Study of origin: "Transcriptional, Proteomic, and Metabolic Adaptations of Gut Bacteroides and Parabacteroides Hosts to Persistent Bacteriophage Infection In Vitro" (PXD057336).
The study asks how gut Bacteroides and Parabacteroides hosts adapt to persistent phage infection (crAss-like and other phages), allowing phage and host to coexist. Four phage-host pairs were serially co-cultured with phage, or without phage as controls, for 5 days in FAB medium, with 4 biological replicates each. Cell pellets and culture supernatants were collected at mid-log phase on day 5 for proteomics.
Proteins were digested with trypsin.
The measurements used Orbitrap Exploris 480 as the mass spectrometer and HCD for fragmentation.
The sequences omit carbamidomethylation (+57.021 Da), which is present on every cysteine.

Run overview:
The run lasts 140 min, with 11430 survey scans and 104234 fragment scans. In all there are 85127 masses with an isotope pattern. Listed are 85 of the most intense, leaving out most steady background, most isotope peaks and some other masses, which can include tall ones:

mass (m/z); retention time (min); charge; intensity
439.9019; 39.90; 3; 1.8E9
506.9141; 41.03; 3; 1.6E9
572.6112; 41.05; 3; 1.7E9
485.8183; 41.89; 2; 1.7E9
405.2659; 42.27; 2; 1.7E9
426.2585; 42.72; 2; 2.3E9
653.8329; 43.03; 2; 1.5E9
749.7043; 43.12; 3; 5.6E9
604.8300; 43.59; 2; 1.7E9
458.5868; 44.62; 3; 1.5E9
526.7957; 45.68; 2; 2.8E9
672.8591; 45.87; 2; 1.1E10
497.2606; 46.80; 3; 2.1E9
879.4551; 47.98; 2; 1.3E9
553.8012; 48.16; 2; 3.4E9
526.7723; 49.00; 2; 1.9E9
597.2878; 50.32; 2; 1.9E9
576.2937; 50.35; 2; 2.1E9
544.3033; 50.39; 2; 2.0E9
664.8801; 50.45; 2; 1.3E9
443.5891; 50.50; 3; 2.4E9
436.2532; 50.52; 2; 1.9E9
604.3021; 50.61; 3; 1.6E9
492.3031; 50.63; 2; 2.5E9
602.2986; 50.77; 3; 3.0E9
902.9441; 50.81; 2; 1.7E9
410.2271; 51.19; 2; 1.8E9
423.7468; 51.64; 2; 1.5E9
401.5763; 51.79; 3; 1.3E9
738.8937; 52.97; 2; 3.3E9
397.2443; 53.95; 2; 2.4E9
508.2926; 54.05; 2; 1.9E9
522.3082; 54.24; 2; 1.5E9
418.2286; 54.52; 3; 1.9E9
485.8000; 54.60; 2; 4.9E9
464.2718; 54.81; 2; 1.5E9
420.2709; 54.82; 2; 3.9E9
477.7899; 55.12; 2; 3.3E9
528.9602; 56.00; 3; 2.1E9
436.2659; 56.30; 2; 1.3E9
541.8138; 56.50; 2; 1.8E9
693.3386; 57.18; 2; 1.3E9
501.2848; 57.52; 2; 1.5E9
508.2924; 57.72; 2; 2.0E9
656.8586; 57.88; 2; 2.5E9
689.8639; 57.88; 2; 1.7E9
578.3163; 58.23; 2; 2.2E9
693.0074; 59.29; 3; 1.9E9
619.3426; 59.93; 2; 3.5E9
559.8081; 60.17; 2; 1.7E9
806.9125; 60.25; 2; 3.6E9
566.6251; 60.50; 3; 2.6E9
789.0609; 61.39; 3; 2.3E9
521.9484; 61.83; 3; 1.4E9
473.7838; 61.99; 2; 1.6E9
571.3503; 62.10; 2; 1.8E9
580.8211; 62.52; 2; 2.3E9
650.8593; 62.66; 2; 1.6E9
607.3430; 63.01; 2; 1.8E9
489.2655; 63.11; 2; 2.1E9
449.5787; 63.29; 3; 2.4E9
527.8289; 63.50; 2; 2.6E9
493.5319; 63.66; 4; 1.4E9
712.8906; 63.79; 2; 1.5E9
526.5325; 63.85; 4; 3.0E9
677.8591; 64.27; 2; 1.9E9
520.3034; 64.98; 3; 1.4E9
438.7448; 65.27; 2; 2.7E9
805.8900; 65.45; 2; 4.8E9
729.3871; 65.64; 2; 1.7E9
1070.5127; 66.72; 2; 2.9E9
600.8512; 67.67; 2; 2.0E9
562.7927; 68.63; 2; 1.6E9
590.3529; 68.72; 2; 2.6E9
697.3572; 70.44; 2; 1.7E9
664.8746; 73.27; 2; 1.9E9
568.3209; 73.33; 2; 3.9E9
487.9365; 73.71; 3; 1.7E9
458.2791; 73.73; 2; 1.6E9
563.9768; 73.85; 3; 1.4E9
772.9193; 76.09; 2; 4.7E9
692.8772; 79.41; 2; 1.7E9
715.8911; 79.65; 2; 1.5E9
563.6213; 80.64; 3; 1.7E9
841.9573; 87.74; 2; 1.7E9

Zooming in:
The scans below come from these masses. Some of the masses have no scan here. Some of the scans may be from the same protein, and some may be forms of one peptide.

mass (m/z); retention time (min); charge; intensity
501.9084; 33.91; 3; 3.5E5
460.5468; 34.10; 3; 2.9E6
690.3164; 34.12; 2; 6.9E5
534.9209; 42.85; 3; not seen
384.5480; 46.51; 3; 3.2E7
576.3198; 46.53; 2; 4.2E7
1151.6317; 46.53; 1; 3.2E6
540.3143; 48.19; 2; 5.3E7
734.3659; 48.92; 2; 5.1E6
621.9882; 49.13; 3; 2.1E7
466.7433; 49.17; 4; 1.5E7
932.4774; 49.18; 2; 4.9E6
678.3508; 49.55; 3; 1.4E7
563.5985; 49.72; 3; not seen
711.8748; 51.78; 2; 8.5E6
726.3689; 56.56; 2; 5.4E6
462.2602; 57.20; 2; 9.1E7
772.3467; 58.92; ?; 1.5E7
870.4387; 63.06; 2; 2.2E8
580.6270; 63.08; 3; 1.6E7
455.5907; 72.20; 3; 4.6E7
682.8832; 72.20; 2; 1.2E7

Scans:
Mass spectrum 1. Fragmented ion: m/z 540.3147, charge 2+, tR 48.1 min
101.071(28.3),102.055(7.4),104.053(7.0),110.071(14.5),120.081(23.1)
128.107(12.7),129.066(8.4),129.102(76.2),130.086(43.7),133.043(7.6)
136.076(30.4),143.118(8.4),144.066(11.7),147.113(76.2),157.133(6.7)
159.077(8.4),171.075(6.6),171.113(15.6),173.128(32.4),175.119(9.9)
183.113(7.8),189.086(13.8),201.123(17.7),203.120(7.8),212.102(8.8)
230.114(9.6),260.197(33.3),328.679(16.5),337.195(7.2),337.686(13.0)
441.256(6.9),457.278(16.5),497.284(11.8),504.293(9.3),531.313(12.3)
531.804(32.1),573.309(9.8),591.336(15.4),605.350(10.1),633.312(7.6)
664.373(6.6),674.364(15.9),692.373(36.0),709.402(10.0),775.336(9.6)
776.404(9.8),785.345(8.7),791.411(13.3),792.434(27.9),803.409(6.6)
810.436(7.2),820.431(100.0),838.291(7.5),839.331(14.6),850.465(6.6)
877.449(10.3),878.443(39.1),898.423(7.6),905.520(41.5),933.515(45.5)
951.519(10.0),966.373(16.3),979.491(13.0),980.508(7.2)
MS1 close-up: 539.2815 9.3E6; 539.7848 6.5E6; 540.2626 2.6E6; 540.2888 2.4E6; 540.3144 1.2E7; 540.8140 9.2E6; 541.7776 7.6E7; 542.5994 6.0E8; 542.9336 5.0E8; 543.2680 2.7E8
First choice: RLSFSTQLK (firm, 99%)
Fragment matches: [(820.431, "b7+"), (129.102, "y1-H2O+"), (147.113, "y1+"), (933.515, "b8+"), (130.086, "y1-NH3+"), (905.520, "a8+"), (692.373, "b6+"), (260.197, "y2+"), (173.128, "internal LS-CO"), (531.804, "p-NH3++"), (101.071, "immonium Q"), (792.434, "a7+"), (120.081, "immonium F"), (201.123, "internal LS"), (674.364, "b6-H2O+"), (189.086, "internal ST"), (337.686, "b6-H2O++"), (531.313, "p-H2O++"), (573.309, "b5-H2O+"), (230.114, "internal TQ"), (504.293, "b4+"), (212.102, "internal TQ-H2O"), (183.113, "internal LS-H2O"), (810.436, "y7+"), (664.373, "a6+"), (171.075, "internal ST-H2O"), (803.409, "b7-NH3+")]

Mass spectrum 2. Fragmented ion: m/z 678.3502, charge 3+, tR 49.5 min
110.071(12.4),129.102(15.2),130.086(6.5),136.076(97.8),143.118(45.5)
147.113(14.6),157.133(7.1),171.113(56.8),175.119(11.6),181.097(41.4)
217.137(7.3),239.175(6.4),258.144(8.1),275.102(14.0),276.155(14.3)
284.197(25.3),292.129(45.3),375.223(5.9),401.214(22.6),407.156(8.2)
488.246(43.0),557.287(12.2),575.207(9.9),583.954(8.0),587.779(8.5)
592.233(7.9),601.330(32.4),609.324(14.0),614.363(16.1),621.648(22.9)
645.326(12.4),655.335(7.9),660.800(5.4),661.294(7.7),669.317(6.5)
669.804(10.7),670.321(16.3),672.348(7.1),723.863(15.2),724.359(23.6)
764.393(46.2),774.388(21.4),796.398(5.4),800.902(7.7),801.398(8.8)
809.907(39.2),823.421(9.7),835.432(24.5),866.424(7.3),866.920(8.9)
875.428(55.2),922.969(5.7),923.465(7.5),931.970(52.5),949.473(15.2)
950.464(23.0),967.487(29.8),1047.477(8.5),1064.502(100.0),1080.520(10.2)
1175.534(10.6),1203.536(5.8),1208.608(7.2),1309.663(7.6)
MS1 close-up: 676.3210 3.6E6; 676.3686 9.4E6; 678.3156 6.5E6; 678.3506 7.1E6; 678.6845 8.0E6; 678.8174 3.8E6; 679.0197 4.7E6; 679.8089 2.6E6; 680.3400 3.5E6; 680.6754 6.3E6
First choice: VALMATHTKEQVDYAVEK (firm, 99%)
Fragment matches: [(136.076, "immonium Y"), (171.113, "b2+"), (875.428, "y15++"), (931.970, "y16++"), (143.118, "a2+"), (809.907, "y14++"), (967.487, "y17++"), (284.197, "b3+"), (724.359, "y12++ M+1"), (621.648, "y16+++"), (774.388, "y13++"), (129.102, "y1-H2O+"), (723.863, "y12++"), (147.113, "y1+"), (276.155, "y2+"), (609.324, "y5+"), (110.071, "immonium H"), (645.326, "y17+++"), (1080.520, "y9+"), (823.421, "y7+"), (866.920, "y15-NH3++"), (801.398, "y14-NH3++"), (258.144, "y2-H2O+"), (583.954, "y15+++"), (655.335, "y11++"), (800.902, "y14-H2O++"), (1309.663, "y11+"), (923.465, "y16-H2O++ M+1"), (866.424, "y15-H2O++"), (1208.608, "y10+"), (672.348, "p-H2O+++"), (130.086, "y1-NH3+"), (375.223, "y3+"), (922.969, "y16-H2O++")]

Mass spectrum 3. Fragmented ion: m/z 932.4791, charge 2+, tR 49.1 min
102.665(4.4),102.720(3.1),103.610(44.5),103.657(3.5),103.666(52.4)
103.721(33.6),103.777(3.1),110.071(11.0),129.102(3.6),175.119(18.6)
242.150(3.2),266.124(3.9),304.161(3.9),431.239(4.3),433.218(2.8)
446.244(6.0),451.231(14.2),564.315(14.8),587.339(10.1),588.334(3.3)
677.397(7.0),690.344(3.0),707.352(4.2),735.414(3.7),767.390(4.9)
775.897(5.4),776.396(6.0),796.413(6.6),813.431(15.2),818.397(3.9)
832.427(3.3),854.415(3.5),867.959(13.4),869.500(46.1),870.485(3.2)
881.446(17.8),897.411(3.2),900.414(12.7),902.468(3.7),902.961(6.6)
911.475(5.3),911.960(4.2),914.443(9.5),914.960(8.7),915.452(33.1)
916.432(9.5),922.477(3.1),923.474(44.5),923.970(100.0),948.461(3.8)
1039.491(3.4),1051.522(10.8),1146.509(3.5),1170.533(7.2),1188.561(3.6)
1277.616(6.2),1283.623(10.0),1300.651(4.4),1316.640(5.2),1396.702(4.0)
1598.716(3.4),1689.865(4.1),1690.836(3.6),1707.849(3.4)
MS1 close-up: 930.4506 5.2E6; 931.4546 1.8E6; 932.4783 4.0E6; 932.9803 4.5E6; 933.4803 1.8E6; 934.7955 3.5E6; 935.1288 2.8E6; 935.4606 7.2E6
First choice: EALHIIMNEPERQQR (firm, 99%)
Fragment matches: [(923.970, "p-NH3++"), (923.474, "p-H2O++"), (175.119, "y1+"), (813.431, "y6+"), (564.315, "b5+"), (451.231, "b4+"), (867.959, "y14++"), (110.071, "immonium H"), (1051.522, "b9+"), (587.339, "y4+"), (1283.623, "y10-NH3+"), (1170.533, "y9-NH3+"), (677.397, "b6+"), (796.413, "y6-NH3+"), (1277.616, "b11+"), (776.396, "y12++ M+1"), (775.897, "y12++"), (767.390, "y12-NH3++"), (1300.651, "y10+"), (431.239, "y3+"), (1396.702, "y11-NH3+"), (1039.491, "y8-NH3+"), (832.427, "y13++"), (922.477, "b8+"), (433.218, "b4-H2O+")]

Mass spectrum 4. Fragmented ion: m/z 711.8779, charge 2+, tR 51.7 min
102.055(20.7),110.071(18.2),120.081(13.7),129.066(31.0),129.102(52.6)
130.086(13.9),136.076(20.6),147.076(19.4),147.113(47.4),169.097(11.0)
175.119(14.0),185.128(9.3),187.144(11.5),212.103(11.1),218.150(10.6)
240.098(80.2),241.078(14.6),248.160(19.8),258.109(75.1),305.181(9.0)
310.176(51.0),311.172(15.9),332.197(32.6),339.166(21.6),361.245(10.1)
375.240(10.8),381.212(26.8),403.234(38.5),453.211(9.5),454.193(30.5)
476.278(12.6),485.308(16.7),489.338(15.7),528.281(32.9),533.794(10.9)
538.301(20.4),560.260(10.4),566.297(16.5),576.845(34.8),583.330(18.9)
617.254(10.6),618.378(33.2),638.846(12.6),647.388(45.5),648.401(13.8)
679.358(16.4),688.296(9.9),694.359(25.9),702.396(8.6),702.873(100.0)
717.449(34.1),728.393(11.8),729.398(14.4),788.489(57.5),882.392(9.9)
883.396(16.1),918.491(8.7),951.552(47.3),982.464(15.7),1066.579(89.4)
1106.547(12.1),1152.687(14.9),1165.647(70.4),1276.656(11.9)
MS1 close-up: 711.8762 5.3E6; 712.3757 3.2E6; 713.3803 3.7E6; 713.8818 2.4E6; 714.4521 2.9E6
First choice: EQVDYAVEKLTK (firm, 99%)
Fragment matches: [(702.873, "p-H2O++"), (1066.579, "y9+"), (240.098, "b2-H2O+"), (258.109, "b2+"), (1165.647, "y10+"), (788.489, "y7+"), (129.102, "y1-H2O+"), (147.113, "y1+"), (951.552, "y8+"), (717.449, "y6+"), (618.378, "y5+"), (454.193, "b4-H2O+"), (339.166, "b3-H2O+"), (102.055, "a1+"), (136.076, "immonium Y"), (248.160, "y2+"), (583.330, "y10++"), (489.338, "y4+"), (241.078, "b2-NH3+"), (130.086, "y1-NH3+"), (638.846, "y11-NH3++"), (476.278, "y8++"), (1276.656, "b11+"), (533.794, "y9++"), (617.254, "b5-H2O+"), (361.245, "y3+"), (688.296, "b6-H2O+")]

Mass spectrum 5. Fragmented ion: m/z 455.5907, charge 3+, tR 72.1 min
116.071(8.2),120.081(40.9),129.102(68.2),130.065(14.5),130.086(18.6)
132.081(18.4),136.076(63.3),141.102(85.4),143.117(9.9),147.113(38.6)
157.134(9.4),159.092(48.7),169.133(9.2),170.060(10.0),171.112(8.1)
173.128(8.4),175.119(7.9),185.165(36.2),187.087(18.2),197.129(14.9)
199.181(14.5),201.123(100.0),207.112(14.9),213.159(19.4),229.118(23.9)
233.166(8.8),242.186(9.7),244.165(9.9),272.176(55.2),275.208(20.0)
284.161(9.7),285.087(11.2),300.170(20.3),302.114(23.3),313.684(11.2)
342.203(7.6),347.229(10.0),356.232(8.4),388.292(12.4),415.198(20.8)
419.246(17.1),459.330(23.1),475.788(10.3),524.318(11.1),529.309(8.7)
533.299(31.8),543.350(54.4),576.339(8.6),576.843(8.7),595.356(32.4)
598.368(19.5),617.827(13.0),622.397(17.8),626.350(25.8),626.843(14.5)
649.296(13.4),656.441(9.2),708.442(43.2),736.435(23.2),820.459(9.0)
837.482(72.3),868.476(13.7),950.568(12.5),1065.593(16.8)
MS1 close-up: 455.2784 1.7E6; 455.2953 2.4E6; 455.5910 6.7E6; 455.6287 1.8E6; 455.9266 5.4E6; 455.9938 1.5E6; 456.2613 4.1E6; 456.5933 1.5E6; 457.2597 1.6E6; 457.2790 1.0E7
First choice: LWDITNYALKK (firm, 99%)
Fragment matches: [(837.482, "y7+"), (129.102, "y1-H2O+"), (136.076, "immonium Y"), (272.176, "a2+"), (159.092, "immonium W"), (147.113, "y1+"), (533.299, "y9++"), (736.435, "y6+"), (459.330, "y4+"), (415.198, "b3+"), (300.170, "b2+"), (275.208, "y2+"), (130.086, "y1-NH3+"), (622.397, "y5+"), (419.246, "y7++"), (1065.593, "y9+"), (617.827, "y10-NH3++"), (950.568, "y8+"), (388.292, "y3+"), (475.788, "y8++"), (820.459, "y7-NH3+")]
Probable second peptide in the scan: KGAVPAALIPVSIK/3 at m/z 455.30, with y3+ 347.229, b4+ 356.232, b6+ 524.318, y5+ 543.350, b7+ 595.356, b8+ 708.442

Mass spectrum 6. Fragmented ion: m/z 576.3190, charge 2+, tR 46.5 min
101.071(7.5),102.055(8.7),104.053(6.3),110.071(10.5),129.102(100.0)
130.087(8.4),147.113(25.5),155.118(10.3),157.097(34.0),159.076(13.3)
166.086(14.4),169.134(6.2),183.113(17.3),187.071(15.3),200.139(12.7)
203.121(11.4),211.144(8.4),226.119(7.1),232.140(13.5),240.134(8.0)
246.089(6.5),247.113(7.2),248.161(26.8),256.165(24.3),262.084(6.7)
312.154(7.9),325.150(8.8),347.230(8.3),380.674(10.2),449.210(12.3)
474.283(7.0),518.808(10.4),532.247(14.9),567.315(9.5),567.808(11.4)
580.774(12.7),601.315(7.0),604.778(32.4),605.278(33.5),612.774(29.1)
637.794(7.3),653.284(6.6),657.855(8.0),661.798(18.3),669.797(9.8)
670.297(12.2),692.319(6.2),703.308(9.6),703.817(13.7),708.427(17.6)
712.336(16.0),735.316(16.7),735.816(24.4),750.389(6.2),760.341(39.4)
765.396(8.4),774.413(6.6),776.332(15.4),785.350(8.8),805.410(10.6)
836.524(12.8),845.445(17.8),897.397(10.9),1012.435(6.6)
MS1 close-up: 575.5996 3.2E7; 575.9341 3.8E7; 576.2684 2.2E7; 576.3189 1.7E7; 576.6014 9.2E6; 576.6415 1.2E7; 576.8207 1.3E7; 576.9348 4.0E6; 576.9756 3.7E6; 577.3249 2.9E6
First choice: DAEKTFIVTK (firm, 99%)
Fragment matches: [(129.102, "y1-H2O+"), (248.161, "y2+"), (147.113, "y1+"), (708.427, "y6+"), (187.071, "b2+"), (159.076, "a2+"), (836.524, "y7+"), (567.808, "p-NH3++"), (805.410, "b7+"), (518.808, "y9++"), (567.315, "p-H2O++"), (102.055, "immonium E"), (130.087, "y1-NH3+"), (347.230, "y3+"), (474.283, "y8-H2O++"), (692.319, "b6+")]
Probable second peptide in the scan: GVVM(+15.99)NPVDHPMGGGEGR/3 at m/z 575.60, with b2+ 157.097, y2+ 232.140, b3+ 256.165, y6+ 532.247, y8+ 760.341, y9+ 897.397

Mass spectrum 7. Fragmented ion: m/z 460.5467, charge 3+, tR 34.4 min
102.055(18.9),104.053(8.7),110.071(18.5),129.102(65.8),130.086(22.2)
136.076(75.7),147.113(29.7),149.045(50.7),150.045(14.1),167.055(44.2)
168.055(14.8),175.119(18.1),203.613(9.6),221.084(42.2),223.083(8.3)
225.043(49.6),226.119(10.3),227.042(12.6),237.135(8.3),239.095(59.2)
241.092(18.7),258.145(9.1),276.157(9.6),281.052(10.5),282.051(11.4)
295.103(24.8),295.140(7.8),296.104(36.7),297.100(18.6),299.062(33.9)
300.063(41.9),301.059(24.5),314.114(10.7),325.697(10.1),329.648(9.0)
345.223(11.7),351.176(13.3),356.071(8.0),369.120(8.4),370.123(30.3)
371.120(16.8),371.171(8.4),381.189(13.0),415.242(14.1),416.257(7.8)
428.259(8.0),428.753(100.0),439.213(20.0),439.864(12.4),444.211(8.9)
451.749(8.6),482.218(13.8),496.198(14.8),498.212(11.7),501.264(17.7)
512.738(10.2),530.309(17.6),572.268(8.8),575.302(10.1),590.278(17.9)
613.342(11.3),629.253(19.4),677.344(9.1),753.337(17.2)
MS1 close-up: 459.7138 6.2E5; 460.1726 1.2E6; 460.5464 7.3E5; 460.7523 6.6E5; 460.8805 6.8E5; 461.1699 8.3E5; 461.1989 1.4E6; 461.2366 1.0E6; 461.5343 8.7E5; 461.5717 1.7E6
First choice: YKHNDM(+15.99)ADLEK (firm, 99%)
Fragment matches: [(136.076, "immonium Y"), (129.102, "y1-H2O+"), (147.113, "y1+"), (130.086, "y1-NH3+"), (439.213, "p-CH4SO+++"), (102.055, "immonium E"), (110.071, "immonium H"), (496.198, "b8++"), (575.302, "y5+"), (276.157, "y2+"), (258.145, "y2-H2O+"), (329.648, "b5++"), (104.053, "immonium M")]
Probable second peptide in the scan: VHNM(+15.99)MYENAEK/3 at m/z 461.20, with b2+ 237.135, b3+ 351.176, b4+ 498.212, y5+ 590.278, b5+ 629.253, y6+ 753.337

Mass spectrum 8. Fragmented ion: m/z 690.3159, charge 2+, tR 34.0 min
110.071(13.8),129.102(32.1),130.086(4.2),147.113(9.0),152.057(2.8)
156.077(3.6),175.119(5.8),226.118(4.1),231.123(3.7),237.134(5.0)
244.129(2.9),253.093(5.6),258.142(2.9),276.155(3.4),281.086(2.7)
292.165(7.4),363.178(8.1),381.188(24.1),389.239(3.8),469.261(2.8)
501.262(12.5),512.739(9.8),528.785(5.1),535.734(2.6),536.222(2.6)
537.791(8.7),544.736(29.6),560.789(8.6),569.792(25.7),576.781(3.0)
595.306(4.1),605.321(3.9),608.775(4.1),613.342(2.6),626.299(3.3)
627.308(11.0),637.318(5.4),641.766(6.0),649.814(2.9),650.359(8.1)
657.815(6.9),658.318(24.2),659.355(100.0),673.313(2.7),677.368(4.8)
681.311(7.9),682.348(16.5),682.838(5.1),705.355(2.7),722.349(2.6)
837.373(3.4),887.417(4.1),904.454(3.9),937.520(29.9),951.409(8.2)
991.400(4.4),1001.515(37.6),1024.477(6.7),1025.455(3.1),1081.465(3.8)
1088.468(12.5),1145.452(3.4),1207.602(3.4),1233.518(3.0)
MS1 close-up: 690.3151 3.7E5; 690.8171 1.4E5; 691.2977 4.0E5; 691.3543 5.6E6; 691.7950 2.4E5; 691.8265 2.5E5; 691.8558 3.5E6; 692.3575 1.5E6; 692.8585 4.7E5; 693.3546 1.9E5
First choice: YKHNDM(+15.99)ADLEK (firm, 99%)
Fragment matches: [(129.102, "y1-H2O+"), (544.736, "y9++"), (658.318, "p-CH4SO++"), (110.071, "immonium H"), (1088.468, "y9+"), (512.739, "y9-CH4SO++"), (147.113, "y1+"), (951.409, "y8+"), (681.311, "p-H2O++"), (292.165, "b2+"), (991.400, "b8+"), (130.086, "y1-NH3+"), (389.239, "y3+"), (276.155, "y2+"), (837.373, "y7+"), (1233.518, "b10+"), (258.142, "y2-H2O+"), (535.734, "y9-H2O++"), (536.222, "y9-NH3++")]

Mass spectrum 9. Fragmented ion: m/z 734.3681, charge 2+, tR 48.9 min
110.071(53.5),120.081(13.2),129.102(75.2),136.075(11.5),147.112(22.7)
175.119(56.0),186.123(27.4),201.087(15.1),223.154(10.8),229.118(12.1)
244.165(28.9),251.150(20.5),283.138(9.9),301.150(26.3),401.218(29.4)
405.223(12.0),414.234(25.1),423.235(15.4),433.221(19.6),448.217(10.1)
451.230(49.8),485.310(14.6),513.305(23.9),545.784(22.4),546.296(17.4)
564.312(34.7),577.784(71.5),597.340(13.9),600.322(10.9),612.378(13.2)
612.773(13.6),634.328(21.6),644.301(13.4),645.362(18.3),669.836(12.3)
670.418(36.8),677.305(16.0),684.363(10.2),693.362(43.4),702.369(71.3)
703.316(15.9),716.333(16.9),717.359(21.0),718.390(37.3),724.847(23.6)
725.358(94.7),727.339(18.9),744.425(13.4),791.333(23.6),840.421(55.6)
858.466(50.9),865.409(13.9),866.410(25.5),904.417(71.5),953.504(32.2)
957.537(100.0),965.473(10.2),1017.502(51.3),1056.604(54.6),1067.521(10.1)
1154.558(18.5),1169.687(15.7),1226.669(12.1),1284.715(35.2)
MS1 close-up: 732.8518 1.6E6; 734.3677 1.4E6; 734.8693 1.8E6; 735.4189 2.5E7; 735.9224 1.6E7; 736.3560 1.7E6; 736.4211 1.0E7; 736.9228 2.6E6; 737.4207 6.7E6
Compared with scan 3, the neutral mass is about 396.22 Da lighter. Recurring here: scan 3's b4+, b5+ and y1+. Shifted by that mass, divided by the ion's charge: scan 3's y10+ to 904.417 (y7+ here), y12++ to 577.784 (y9++ here), y13++ to 634.328 (y10++ here), y14++ to 669.836 (y11++ here).
First choice: EALHIIM(+15.99)NEPER (firm, 99%)
Fragment matches: [(725.358, "p-H2O++"), (577.784, "y9++"), (904.417, "y7+"), (702.369, "p-CH4SO++"), (175.119, "y1+"), (840.421, "y7-CH4SO+"), (110.071, "immonium H"), (1017.502, "y8+"), (451.230, "b4+"), (564.312, "b5+"), (953.504, "y8-CH4SO+"), (401.218, "y3+"), (791.333, "y6+"), (545.784, "y9-CH4SO++"), (634.328, "y10++"), (433.221, "b4-H2O+"), (727.339, "y6-CH4SO+"), (1154.558, "y9+"), (546.296, "b5-H2O+"), (423.235, "a4+"), (201.087, "b2+"), (644.301, "y5+"), (669.836, "y11++"), (1067.521, "b9+")]

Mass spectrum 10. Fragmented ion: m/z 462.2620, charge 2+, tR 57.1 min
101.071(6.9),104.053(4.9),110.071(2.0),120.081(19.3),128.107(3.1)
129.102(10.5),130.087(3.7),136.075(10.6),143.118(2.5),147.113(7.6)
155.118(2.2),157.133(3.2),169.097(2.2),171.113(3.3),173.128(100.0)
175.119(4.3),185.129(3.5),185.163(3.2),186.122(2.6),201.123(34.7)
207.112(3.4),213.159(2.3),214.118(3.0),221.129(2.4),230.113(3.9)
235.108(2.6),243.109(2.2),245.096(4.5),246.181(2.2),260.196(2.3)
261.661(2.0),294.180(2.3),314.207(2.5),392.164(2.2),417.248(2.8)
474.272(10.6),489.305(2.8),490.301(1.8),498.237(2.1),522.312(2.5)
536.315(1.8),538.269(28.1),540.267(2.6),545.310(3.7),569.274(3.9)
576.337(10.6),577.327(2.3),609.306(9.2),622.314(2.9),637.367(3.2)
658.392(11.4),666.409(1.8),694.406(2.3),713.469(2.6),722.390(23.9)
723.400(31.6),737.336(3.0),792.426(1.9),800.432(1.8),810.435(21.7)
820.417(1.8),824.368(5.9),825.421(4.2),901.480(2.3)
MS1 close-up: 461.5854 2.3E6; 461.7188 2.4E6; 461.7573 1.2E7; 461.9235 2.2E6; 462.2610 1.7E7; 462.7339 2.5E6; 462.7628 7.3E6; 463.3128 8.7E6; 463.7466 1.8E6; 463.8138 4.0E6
Against scan 1, this peptide measures about 156.11 Da lighter. Recurring here: that scan's y1+, y2+ and y7+.
First choice: LSFSTQLK (firm, 99%)
Fragment matches: [(173.128, "a2+"), (201.123, "b2+"), (723.400, "y6+"), (810.435, "y7+"), (120.081, "immonium F"), (576.337, "y5+"), (129.102, "y1-H2O+"), (147.113, "y1+"), (101.071, "immonium Q"), (230.113, "internal TQ"), (130.087, "y1-NH3+"), (207.112, "internal SF-CO"), (489.305, "y4+"), (235.108, "internal SF"), (260.196, "y2+"), (792.426, "y7-H2O+")]

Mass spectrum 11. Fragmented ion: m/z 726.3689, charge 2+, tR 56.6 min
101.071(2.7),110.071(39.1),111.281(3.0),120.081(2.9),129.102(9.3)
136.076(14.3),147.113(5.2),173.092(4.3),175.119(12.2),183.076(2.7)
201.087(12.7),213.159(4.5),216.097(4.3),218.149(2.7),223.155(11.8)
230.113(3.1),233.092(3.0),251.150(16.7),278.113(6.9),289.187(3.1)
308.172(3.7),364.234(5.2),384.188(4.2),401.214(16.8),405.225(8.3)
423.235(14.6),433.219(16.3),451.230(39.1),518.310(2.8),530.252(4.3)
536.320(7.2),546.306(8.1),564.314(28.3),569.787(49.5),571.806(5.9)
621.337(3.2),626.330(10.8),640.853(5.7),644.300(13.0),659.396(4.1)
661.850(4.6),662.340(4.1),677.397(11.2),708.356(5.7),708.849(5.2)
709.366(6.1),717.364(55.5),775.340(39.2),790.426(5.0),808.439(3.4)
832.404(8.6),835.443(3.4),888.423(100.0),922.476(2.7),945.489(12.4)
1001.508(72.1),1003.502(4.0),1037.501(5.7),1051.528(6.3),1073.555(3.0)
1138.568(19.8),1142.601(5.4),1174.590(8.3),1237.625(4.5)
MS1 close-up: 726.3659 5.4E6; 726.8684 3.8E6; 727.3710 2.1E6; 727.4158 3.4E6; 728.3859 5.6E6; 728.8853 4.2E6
Compared with scan 9, the neutral mass is about 16.00 Da lighter. Recurring here: scan 9's b2+, b4+, b5+, y1+, y3+ and y5+. Moved by the same mass: scan 9's b9+ to 1051.528, y6+ to 775.340, y7+ to 888.423, y8+ to 1001.508, y9+ to 1138.568.
First choice: EALHIIMNEPER (firm, 99%)
Fragment matches: [(888.423, "y7+"), (1001.508, "y8+"), (717.364, "p-H2O++"), (569.787, "y9++"), (775.340, "y6+"), (110.071, "immonium H"), (451.230, "b4+"), (564.314, "b5+"), (1138.568, "y9+"), (401.214, "y3+"), (251.150, "internal LH"), (433.219, "b4-H2O+"), (423.235, "a4+"), (644.300, "y5+"), (201.087, "b2+"), (175.119, "y1+"), (223.155, "internal LH-CO"), (677.397, "b6+"), (626.330, "y10++"), (546.306, "b5-H2O+"), (536.320, "a5+"), (1051.528, "b9+"), (364.234, "internal LHI"), (790.426, "b7-H2O+"), (661.850, "y11++"), (530.252, "y4+"), (173.092, "a2+"), (384.188, "y3-NH3+"), (808.439, "b7+"), (922.476, "b8+"), (183.076, "b2-H2O+")]

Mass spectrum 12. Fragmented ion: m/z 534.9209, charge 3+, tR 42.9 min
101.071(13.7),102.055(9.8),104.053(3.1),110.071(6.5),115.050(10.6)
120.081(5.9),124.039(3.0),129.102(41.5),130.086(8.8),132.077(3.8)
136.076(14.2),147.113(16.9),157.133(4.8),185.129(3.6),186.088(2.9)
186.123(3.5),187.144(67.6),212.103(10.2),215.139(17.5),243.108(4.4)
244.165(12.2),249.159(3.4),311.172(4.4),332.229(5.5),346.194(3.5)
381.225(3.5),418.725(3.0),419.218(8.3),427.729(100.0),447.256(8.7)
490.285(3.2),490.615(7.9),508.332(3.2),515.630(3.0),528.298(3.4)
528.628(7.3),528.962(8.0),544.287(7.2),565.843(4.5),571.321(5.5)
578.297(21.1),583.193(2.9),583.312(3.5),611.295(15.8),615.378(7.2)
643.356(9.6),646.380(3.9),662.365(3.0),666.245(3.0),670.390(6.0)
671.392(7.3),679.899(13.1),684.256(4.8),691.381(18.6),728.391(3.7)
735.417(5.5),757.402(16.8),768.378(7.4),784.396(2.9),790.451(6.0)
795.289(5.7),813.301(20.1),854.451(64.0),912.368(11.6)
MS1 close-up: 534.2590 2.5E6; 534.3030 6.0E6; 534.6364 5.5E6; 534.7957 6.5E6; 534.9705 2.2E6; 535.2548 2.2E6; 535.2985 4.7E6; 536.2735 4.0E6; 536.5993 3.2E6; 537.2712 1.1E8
First choice: DSHQDTEVLMDGKK (firm, 99%)
Fragment matches: [(129.102, "y1-H2O+"), (578.297, "y5+"), (813.301, "b7+"), (691.381, "y6+"), (147.113, "y1+"), (101.071, "immonium Q"), (912.368, "b8+"), (102.055, "immonium E"), (130.086, "y1-NH3+"), (447.256, "y4+"), (110.071, "immonium H"), (790.451, "y7+"), (795.289, "b7-H2O+"), (332.229, "y3+"), (684.256, "b6+"), (346.194, "y6++"), (104.053, "immonium M"), (666.245, "b6-H2O+")]

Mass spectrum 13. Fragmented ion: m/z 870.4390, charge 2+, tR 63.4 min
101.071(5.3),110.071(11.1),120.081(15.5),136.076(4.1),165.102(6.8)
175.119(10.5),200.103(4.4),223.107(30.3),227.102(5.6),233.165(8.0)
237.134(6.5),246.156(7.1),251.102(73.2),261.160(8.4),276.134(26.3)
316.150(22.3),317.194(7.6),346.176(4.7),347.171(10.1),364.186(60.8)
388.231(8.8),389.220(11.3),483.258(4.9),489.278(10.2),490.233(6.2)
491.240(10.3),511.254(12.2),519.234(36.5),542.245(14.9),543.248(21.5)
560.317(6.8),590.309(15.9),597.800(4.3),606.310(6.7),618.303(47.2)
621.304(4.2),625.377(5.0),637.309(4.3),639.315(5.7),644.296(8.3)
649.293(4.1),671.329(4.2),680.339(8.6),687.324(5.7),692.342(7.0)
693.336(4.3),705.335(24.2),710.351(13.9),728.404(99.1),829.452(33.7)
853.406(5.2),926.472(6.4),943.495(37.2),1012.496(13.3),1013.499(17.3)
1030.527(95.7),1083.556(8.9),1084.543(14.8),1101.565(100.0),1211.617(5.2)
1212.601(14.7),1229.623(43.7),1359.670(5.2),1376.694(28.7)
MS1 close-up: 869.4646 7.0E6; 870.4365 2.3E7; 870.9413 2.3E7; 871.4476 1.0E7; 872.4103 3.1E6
First choice: SYIFQASNTPAATAAAR (firm, 99%)
Fragment matches: [(1101.565, "y12+"), (728.404, "y8+"), (1030.527, "y11+"), (251.102, "b2+"), (364.186, "b3+"), (1229.623, "y13+"), (943.495, "y10+"), (829.452, "y9+"), (223.107, "a2+"), (1376.694, "y14+"), (276.134, "internal FQ"), (1013.499, "y11-NH3+"), (120.081, "immonium F"), (1084.543, "y12-NH3+"), (1212.601, "y13-NH3+"), (710.351, "b6+"), (511.254, "b4+"), (389.220, "internal IFQ"), (175.119, "y1+"), (489.278, "y5+"), (347.171, "internal FQA"), (1083.556, "y12-H2O+"), (388.231, "y4+"), (680.339, "y14-NH3++"), (261.160, "internal IF"), (233.165, "internal IF-CO"), (317.194, "y3+"), (246.156, "y2+"), (692.342, "b6-H2O+"), (560.317, "y6+"), (606.310, "y13-H2O++"), (926.472, "y10-NH3+"), (639.315, "b5+"), (101.071, "immonium Q"), (1359.670, "y14-NH3+"), (1211.617, "y13-H2O+"), (483.258, "a4+"), (346.176, "b3-H2O+"), (200.103, "internal QA"), (621.304, "b5-H2O+"), (136.076, "immonium Y")]

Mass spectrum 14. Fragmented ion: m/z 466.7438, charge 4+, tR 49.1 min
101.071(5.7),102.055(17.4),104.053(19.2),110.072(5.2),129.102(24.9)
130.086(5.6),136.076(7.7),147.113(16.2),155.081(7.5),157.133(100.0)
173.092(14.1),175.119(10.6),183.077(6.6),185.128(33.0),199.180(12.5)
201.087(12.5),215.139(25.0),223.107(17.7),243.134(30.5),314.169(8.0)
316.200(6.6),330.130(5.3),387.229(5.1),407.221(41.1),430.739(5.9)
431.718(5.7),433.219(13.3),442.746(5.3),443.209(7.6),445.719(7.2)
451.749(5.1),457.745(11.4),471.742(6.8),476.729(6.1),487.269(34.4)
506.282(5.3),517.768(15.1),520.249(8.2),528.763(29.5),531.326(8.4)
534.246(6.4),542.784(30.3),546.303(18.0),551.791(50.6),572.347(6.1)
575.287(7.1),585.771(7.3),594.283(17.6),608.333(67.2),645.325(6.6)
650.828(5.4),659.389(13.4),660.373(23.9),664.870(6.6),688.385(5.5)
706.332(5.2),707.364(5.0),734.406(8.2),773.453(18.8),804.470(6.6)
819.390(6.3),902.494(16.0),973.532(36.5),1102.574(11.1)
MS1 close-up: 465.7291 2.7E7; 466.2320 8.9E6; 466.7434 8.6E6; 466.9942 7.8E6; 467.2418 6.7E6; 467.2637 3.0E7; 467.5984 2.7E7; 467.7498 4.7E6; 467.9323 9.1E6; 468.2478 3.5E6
First choice: EALHIIMNEPERQQR (firm, 99%)
Fragment matches: [(407.221, "y6++"), (528.763, "y8++"), (104.053, "immonium M"), (546.303, "b5-H2O+"), (594.283, "y9++"), (102.055, "a1+"), (173.092, "a2+"), (659.389, "b6-H2O+"), (433.219, "b4-H2O+"), (201.087, "b2+"), (175.119, "y1+"), (520.249, "y8-NH3++"), (314.169, "b3+"), (585.771, "y9-NH3++"), (471.742, "y7++"), (183.077, "b2-H2O+"), (101.071, "immonium Q"), (650.828, "y10++"), (110.072, "immonium H"), (707.364, "y11++")]
Probable second peptide in the scan: ALIEAELEQQKK/3 at m/z 467.26, with y1+ 147.113, b2+ 185.128, y4+ 531.326, y6+ 773.453, y7+ 902.494, y8+ 973.532, y9+ 1102.574

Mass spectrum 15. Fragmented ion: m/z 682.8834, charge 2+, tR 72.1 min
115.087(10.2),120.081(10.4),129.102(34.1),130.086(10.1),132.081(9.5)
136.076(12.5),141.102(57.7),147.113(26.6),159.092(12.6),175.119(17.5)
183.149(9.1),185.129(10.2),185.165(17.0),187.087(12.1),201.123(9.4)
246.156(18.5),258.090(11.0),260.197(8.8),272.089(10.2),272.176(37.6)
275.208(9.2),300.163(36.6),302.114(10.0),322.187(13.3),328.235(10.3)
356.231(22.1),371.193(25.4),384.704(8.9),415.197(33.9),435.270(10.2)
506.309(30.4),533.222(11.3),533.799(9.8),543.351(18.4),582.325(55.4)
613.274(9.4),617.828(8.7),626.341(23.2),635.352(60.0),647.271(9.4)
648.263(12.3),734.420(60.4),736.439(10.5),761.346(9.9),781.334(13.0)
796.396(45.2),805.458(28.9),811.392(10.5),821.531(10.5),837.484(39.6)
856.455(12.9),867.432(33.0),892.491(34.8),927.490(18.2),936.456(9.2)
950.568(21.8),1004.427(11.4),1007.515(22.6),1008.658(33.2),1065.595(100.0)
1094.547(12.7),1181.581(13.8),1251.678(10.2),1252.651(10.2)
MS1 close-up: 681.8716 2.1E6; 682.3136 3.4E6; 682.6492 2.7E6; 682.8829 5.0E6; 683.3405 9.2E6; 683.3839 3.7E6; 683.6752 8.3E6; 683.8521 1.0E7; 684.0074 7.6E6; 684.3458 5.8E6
The same neutral mass as scan 5, in a different charge state and at about the same time. Shared peaks include scan 5's b3+, y1+, y2+, y6+, y7+, y8+ and y9+.
First choice: LWDITNYALKK (firm, 99%)
Fragment matches: [(1065.595, "y9+"), (837.484, "y7+"), (272.176, "a2+"), (129.102, "y1-H2O+"), (415.197, "b3+"), (147.113, "y1+"), (626.341, "y10++"), (950.568, "y8+"), (159.092, "immonium W"), (136.076, "immonium Y"), (736.439, "y6+"), (1251.678, "y10+"), (130.086, "y1-NH3+"), (275.208, "y2+"), (617.828, "y10-NH3++")]
Probable second peptide in the scan: AASSHTGAIASSDSAVEALFR/3 at m/z 683.34, with y1+ 175.119, y2+ 322.187, y3+ 435.270, y4+ 506.309, y5+ 635.352, y6+ 734.420, b9+ 796.396, y7+ 805.458, b10+ 867.432, y8+ 892.491, y9+ 1007.515, y10+ 1094.547, y11+ 1181.581

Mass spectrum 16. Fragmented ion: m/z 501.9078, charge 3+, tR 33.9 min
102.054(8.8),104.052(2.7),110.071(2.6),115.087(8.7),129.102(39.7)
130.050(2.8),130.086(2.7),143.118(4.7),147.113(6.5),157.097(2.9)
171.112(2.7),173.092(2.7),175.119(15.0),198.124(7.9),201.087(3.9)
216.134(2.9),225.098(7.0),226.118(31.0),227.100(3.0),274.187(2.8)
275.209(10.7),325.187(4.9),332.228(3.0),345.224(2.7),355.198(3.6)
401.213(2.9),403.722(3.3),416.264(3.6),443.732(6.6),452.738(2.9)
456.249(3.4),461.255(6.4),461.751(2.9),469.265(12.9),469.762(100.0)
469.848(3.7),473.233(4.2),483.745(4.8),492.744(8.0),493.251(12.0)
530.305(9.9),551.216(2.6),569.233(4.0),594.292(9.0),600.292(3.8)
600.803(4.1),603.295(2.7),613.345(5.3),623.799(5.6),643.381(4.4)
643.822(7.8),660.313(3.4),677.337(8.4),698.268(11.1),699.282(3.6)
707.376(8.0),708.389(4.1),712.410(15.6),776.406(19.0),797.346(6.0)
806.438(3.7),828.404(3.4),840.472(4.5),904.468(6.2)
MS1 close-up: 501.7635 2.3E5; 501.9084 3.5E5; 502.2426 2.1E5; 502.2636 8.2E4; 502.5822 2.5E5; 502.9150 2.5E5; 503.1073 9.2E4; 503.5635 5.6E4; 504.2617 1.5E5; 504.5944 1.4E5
First choice: SHQDTEVLM(+15.99)DGKK (firm, 99%)
Fragment matches: [(129.102, "y1-H2O+"), (698.268, "b6+"), (275.209, "y2+"), (594.292, "y5+"), (102.054, "immonium E"), (707.376, "y6+"), (225.098, "b2+"), (147.113, "y1+"), (797.346, "b7+"), (643.381, "y6-CH4SO+"), (569.233, "b5+"), (806.438, "y7+"), (403.722, "y7++"), (332.228, "y3+"), (104.052, "immonium M"), (130.086, "y1-NH3+"), (110.071, "immonium H"), (551.216, "b5-H2O+")]

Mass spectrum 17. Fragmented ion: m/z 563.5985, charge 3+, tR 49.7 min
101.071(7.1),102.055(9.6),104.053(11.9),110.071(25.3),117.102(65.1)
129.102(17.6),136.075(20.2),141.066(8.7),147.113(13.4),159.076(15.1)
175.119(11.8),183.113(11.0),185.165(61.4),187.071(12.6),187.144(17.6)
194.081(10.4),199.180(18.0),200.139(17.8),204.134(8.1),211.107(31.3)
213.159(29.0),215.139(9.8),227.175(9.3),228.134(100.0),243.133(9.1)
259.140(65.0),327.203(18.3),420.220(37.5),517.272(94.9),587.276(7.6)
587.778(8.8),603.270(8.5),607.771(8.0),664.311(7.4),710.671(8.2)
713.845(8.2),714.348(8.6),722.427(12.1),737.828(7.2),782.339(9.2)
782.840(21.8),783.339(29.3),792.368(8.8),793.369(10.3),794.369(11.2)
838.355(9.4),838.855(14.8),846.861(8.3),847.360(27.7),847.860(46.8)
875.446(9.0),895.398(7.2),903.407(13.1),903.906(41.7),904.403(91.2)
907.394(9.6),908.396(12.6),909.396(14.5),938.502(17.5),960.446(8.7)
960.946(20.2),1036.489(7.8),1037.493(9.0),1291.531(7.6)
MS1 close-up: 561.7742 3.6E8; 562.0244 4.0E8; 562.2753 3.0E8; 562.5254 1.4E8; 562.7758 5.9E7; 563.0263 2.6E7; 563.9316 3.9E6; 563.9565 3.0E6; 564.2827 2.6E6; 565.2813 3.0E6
First choice: TIDSHQDTEVLMDGK (good, 90%)
Fragment matches: [(110.071, "immonium H"), (187.144, "a2+"), (129.102, "y1-H2O+"), (147.113, "y1+"), (104.053, "immonium M"), (794.369, "y14++"), (215.139, "b2+"), (102.055, "immonium E"), (204.134, "y2+"), (664.311, "b6-H2O+"), (737.828, "y13++"), (101.071, "immonium Q")]

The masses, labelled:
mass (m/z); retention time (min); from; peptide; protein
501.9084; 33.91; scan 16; SHQDTEVLM(+15.99)DGKK; Aminotransferase class I/II-fold pyridoxal phosphate-dependent enzyme (A0A139KR80)
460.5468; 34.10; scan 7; YKHNDM(+15.99)ADLEK; Aminotransferase class I/II-fold pyridoxal phosphate-dependent enzyme (A0A139KR80)
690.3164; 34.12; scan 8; YKHNDM(+15.99)ADLEK; Aminotransferase class I/II-fold pyridoxal phosphate-dependent enzyme (A0A139KR80)
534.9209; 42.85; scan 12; DSHQDTEVLMDGKK; Aminotransferase class I/II-fold pyridoxal phosphate-dependent enzyme (A0A139KR80)
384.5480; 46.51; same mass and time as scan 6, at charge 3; DAEKTFIVTK; Aminotransferase class I/II-fold pyridoxal phosphate-dependent enzyme (A0A139KR80)
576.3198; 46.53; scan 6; DAEKTFIVTK; Aminotransferase class I/II-fold pyridoxal phosphate-dependent enzyme (A0A139KR80)
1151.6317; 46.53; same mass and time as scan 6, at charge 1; DAEKTFIVTK; Aminotransferase class I/II-fold pyridoxal phosphate-dependent enzyme (A0A139KR80)
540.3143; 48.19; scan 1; RLSFSTQLK; Aminotransferase class I/II-fold pyridoxal phosphate-dependent enzyme (A0A139KR80)
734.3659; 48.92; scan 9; EALHIIM(+15.99)NEPER; Aminotransferase class I/II-fold pyridoxal phosphate-dependent enzyme (A0A139KR80)
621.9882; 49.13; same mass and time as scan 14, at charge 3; EALHIIMNEPERQQR; Aminotransferase class I/II-fold pyridoxal phosphate-dependent enzyme (A0A139KR80)
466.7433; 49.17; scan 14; EALHIIMNEPERQQR; Aminotransferase class I/II-fold pyridoxal phosphate-dependent enzyme (A0A139KR80)
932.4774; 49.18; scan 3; EALHIIMNEPERQQR; Aminotransferase class I/II-fold pyridoxal phosphate-dependent enzyme (A0A139KR80)
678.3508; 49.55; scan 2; VALMATHTKEQVDYAVEK; Aminotransferase class I/II-fold pyridoxal phosphate-dependent enzyme (A0A139KR80)
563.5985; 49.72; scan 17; TIDSHQDTEVLMDGK; Aminotransferase class I/II-fold pyridoxal phosphate-dependent enzyme (A0A139KR80)
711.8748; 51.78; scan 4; EQVDYAVEKLTK; Aminotransferase class I/II-fold pyridoxal phosphate-dependent enzyme (A0A139KR80)
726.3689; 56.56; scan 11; EALHIIMNEPER; Aminotransferase class I/II-fold pyridoxal phosphate-dependent enzyme (A0A139KR80)
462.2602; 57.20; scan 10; LSFSTQLK; Aminotransferase class I/II-fold pyridoxal phosphate-dependent enzyme (A0A139KR80)
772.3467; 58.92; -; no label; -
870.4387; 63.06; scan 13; SYIFQASNTPAATAAAR; Aminotransferase class I/II-fold pyridoxal phosphate-dependent enzyme (A0A139KR80)
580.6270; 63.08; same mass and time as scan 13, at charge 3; SYIFQASNTPAATAAAR; Aminotransferase class I/II-fold pyridoxal phosphate-dependent enzyme (A0A139KR80)
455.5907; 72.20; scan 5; LWDITNYALKK; Aminotransferase class I/II-fold pyridoxal phosphate-dependent enzyme (A0A139KR80)
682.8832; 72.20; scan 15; LWDITNYALKK; Aminotransferase class I/II-fold pyridoxal phosphate-dependent enzyme (A0A139KR80)

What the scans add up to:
- Scans 1, 2, 3, 4, 5, 6, 7, 8, 9, 10, 11, 12, 13, 14, 15, 16 and 17: 13 peptides of Aminotransferase class I/II-fold pyridoxal phosphate-dependent enzyme (DW712_12565, A0A139KR80, Bacteroides intestinalis). These scans cover residues 28-43, 144-163, 267-309, 331-340 and 366-386 of its 395 residues.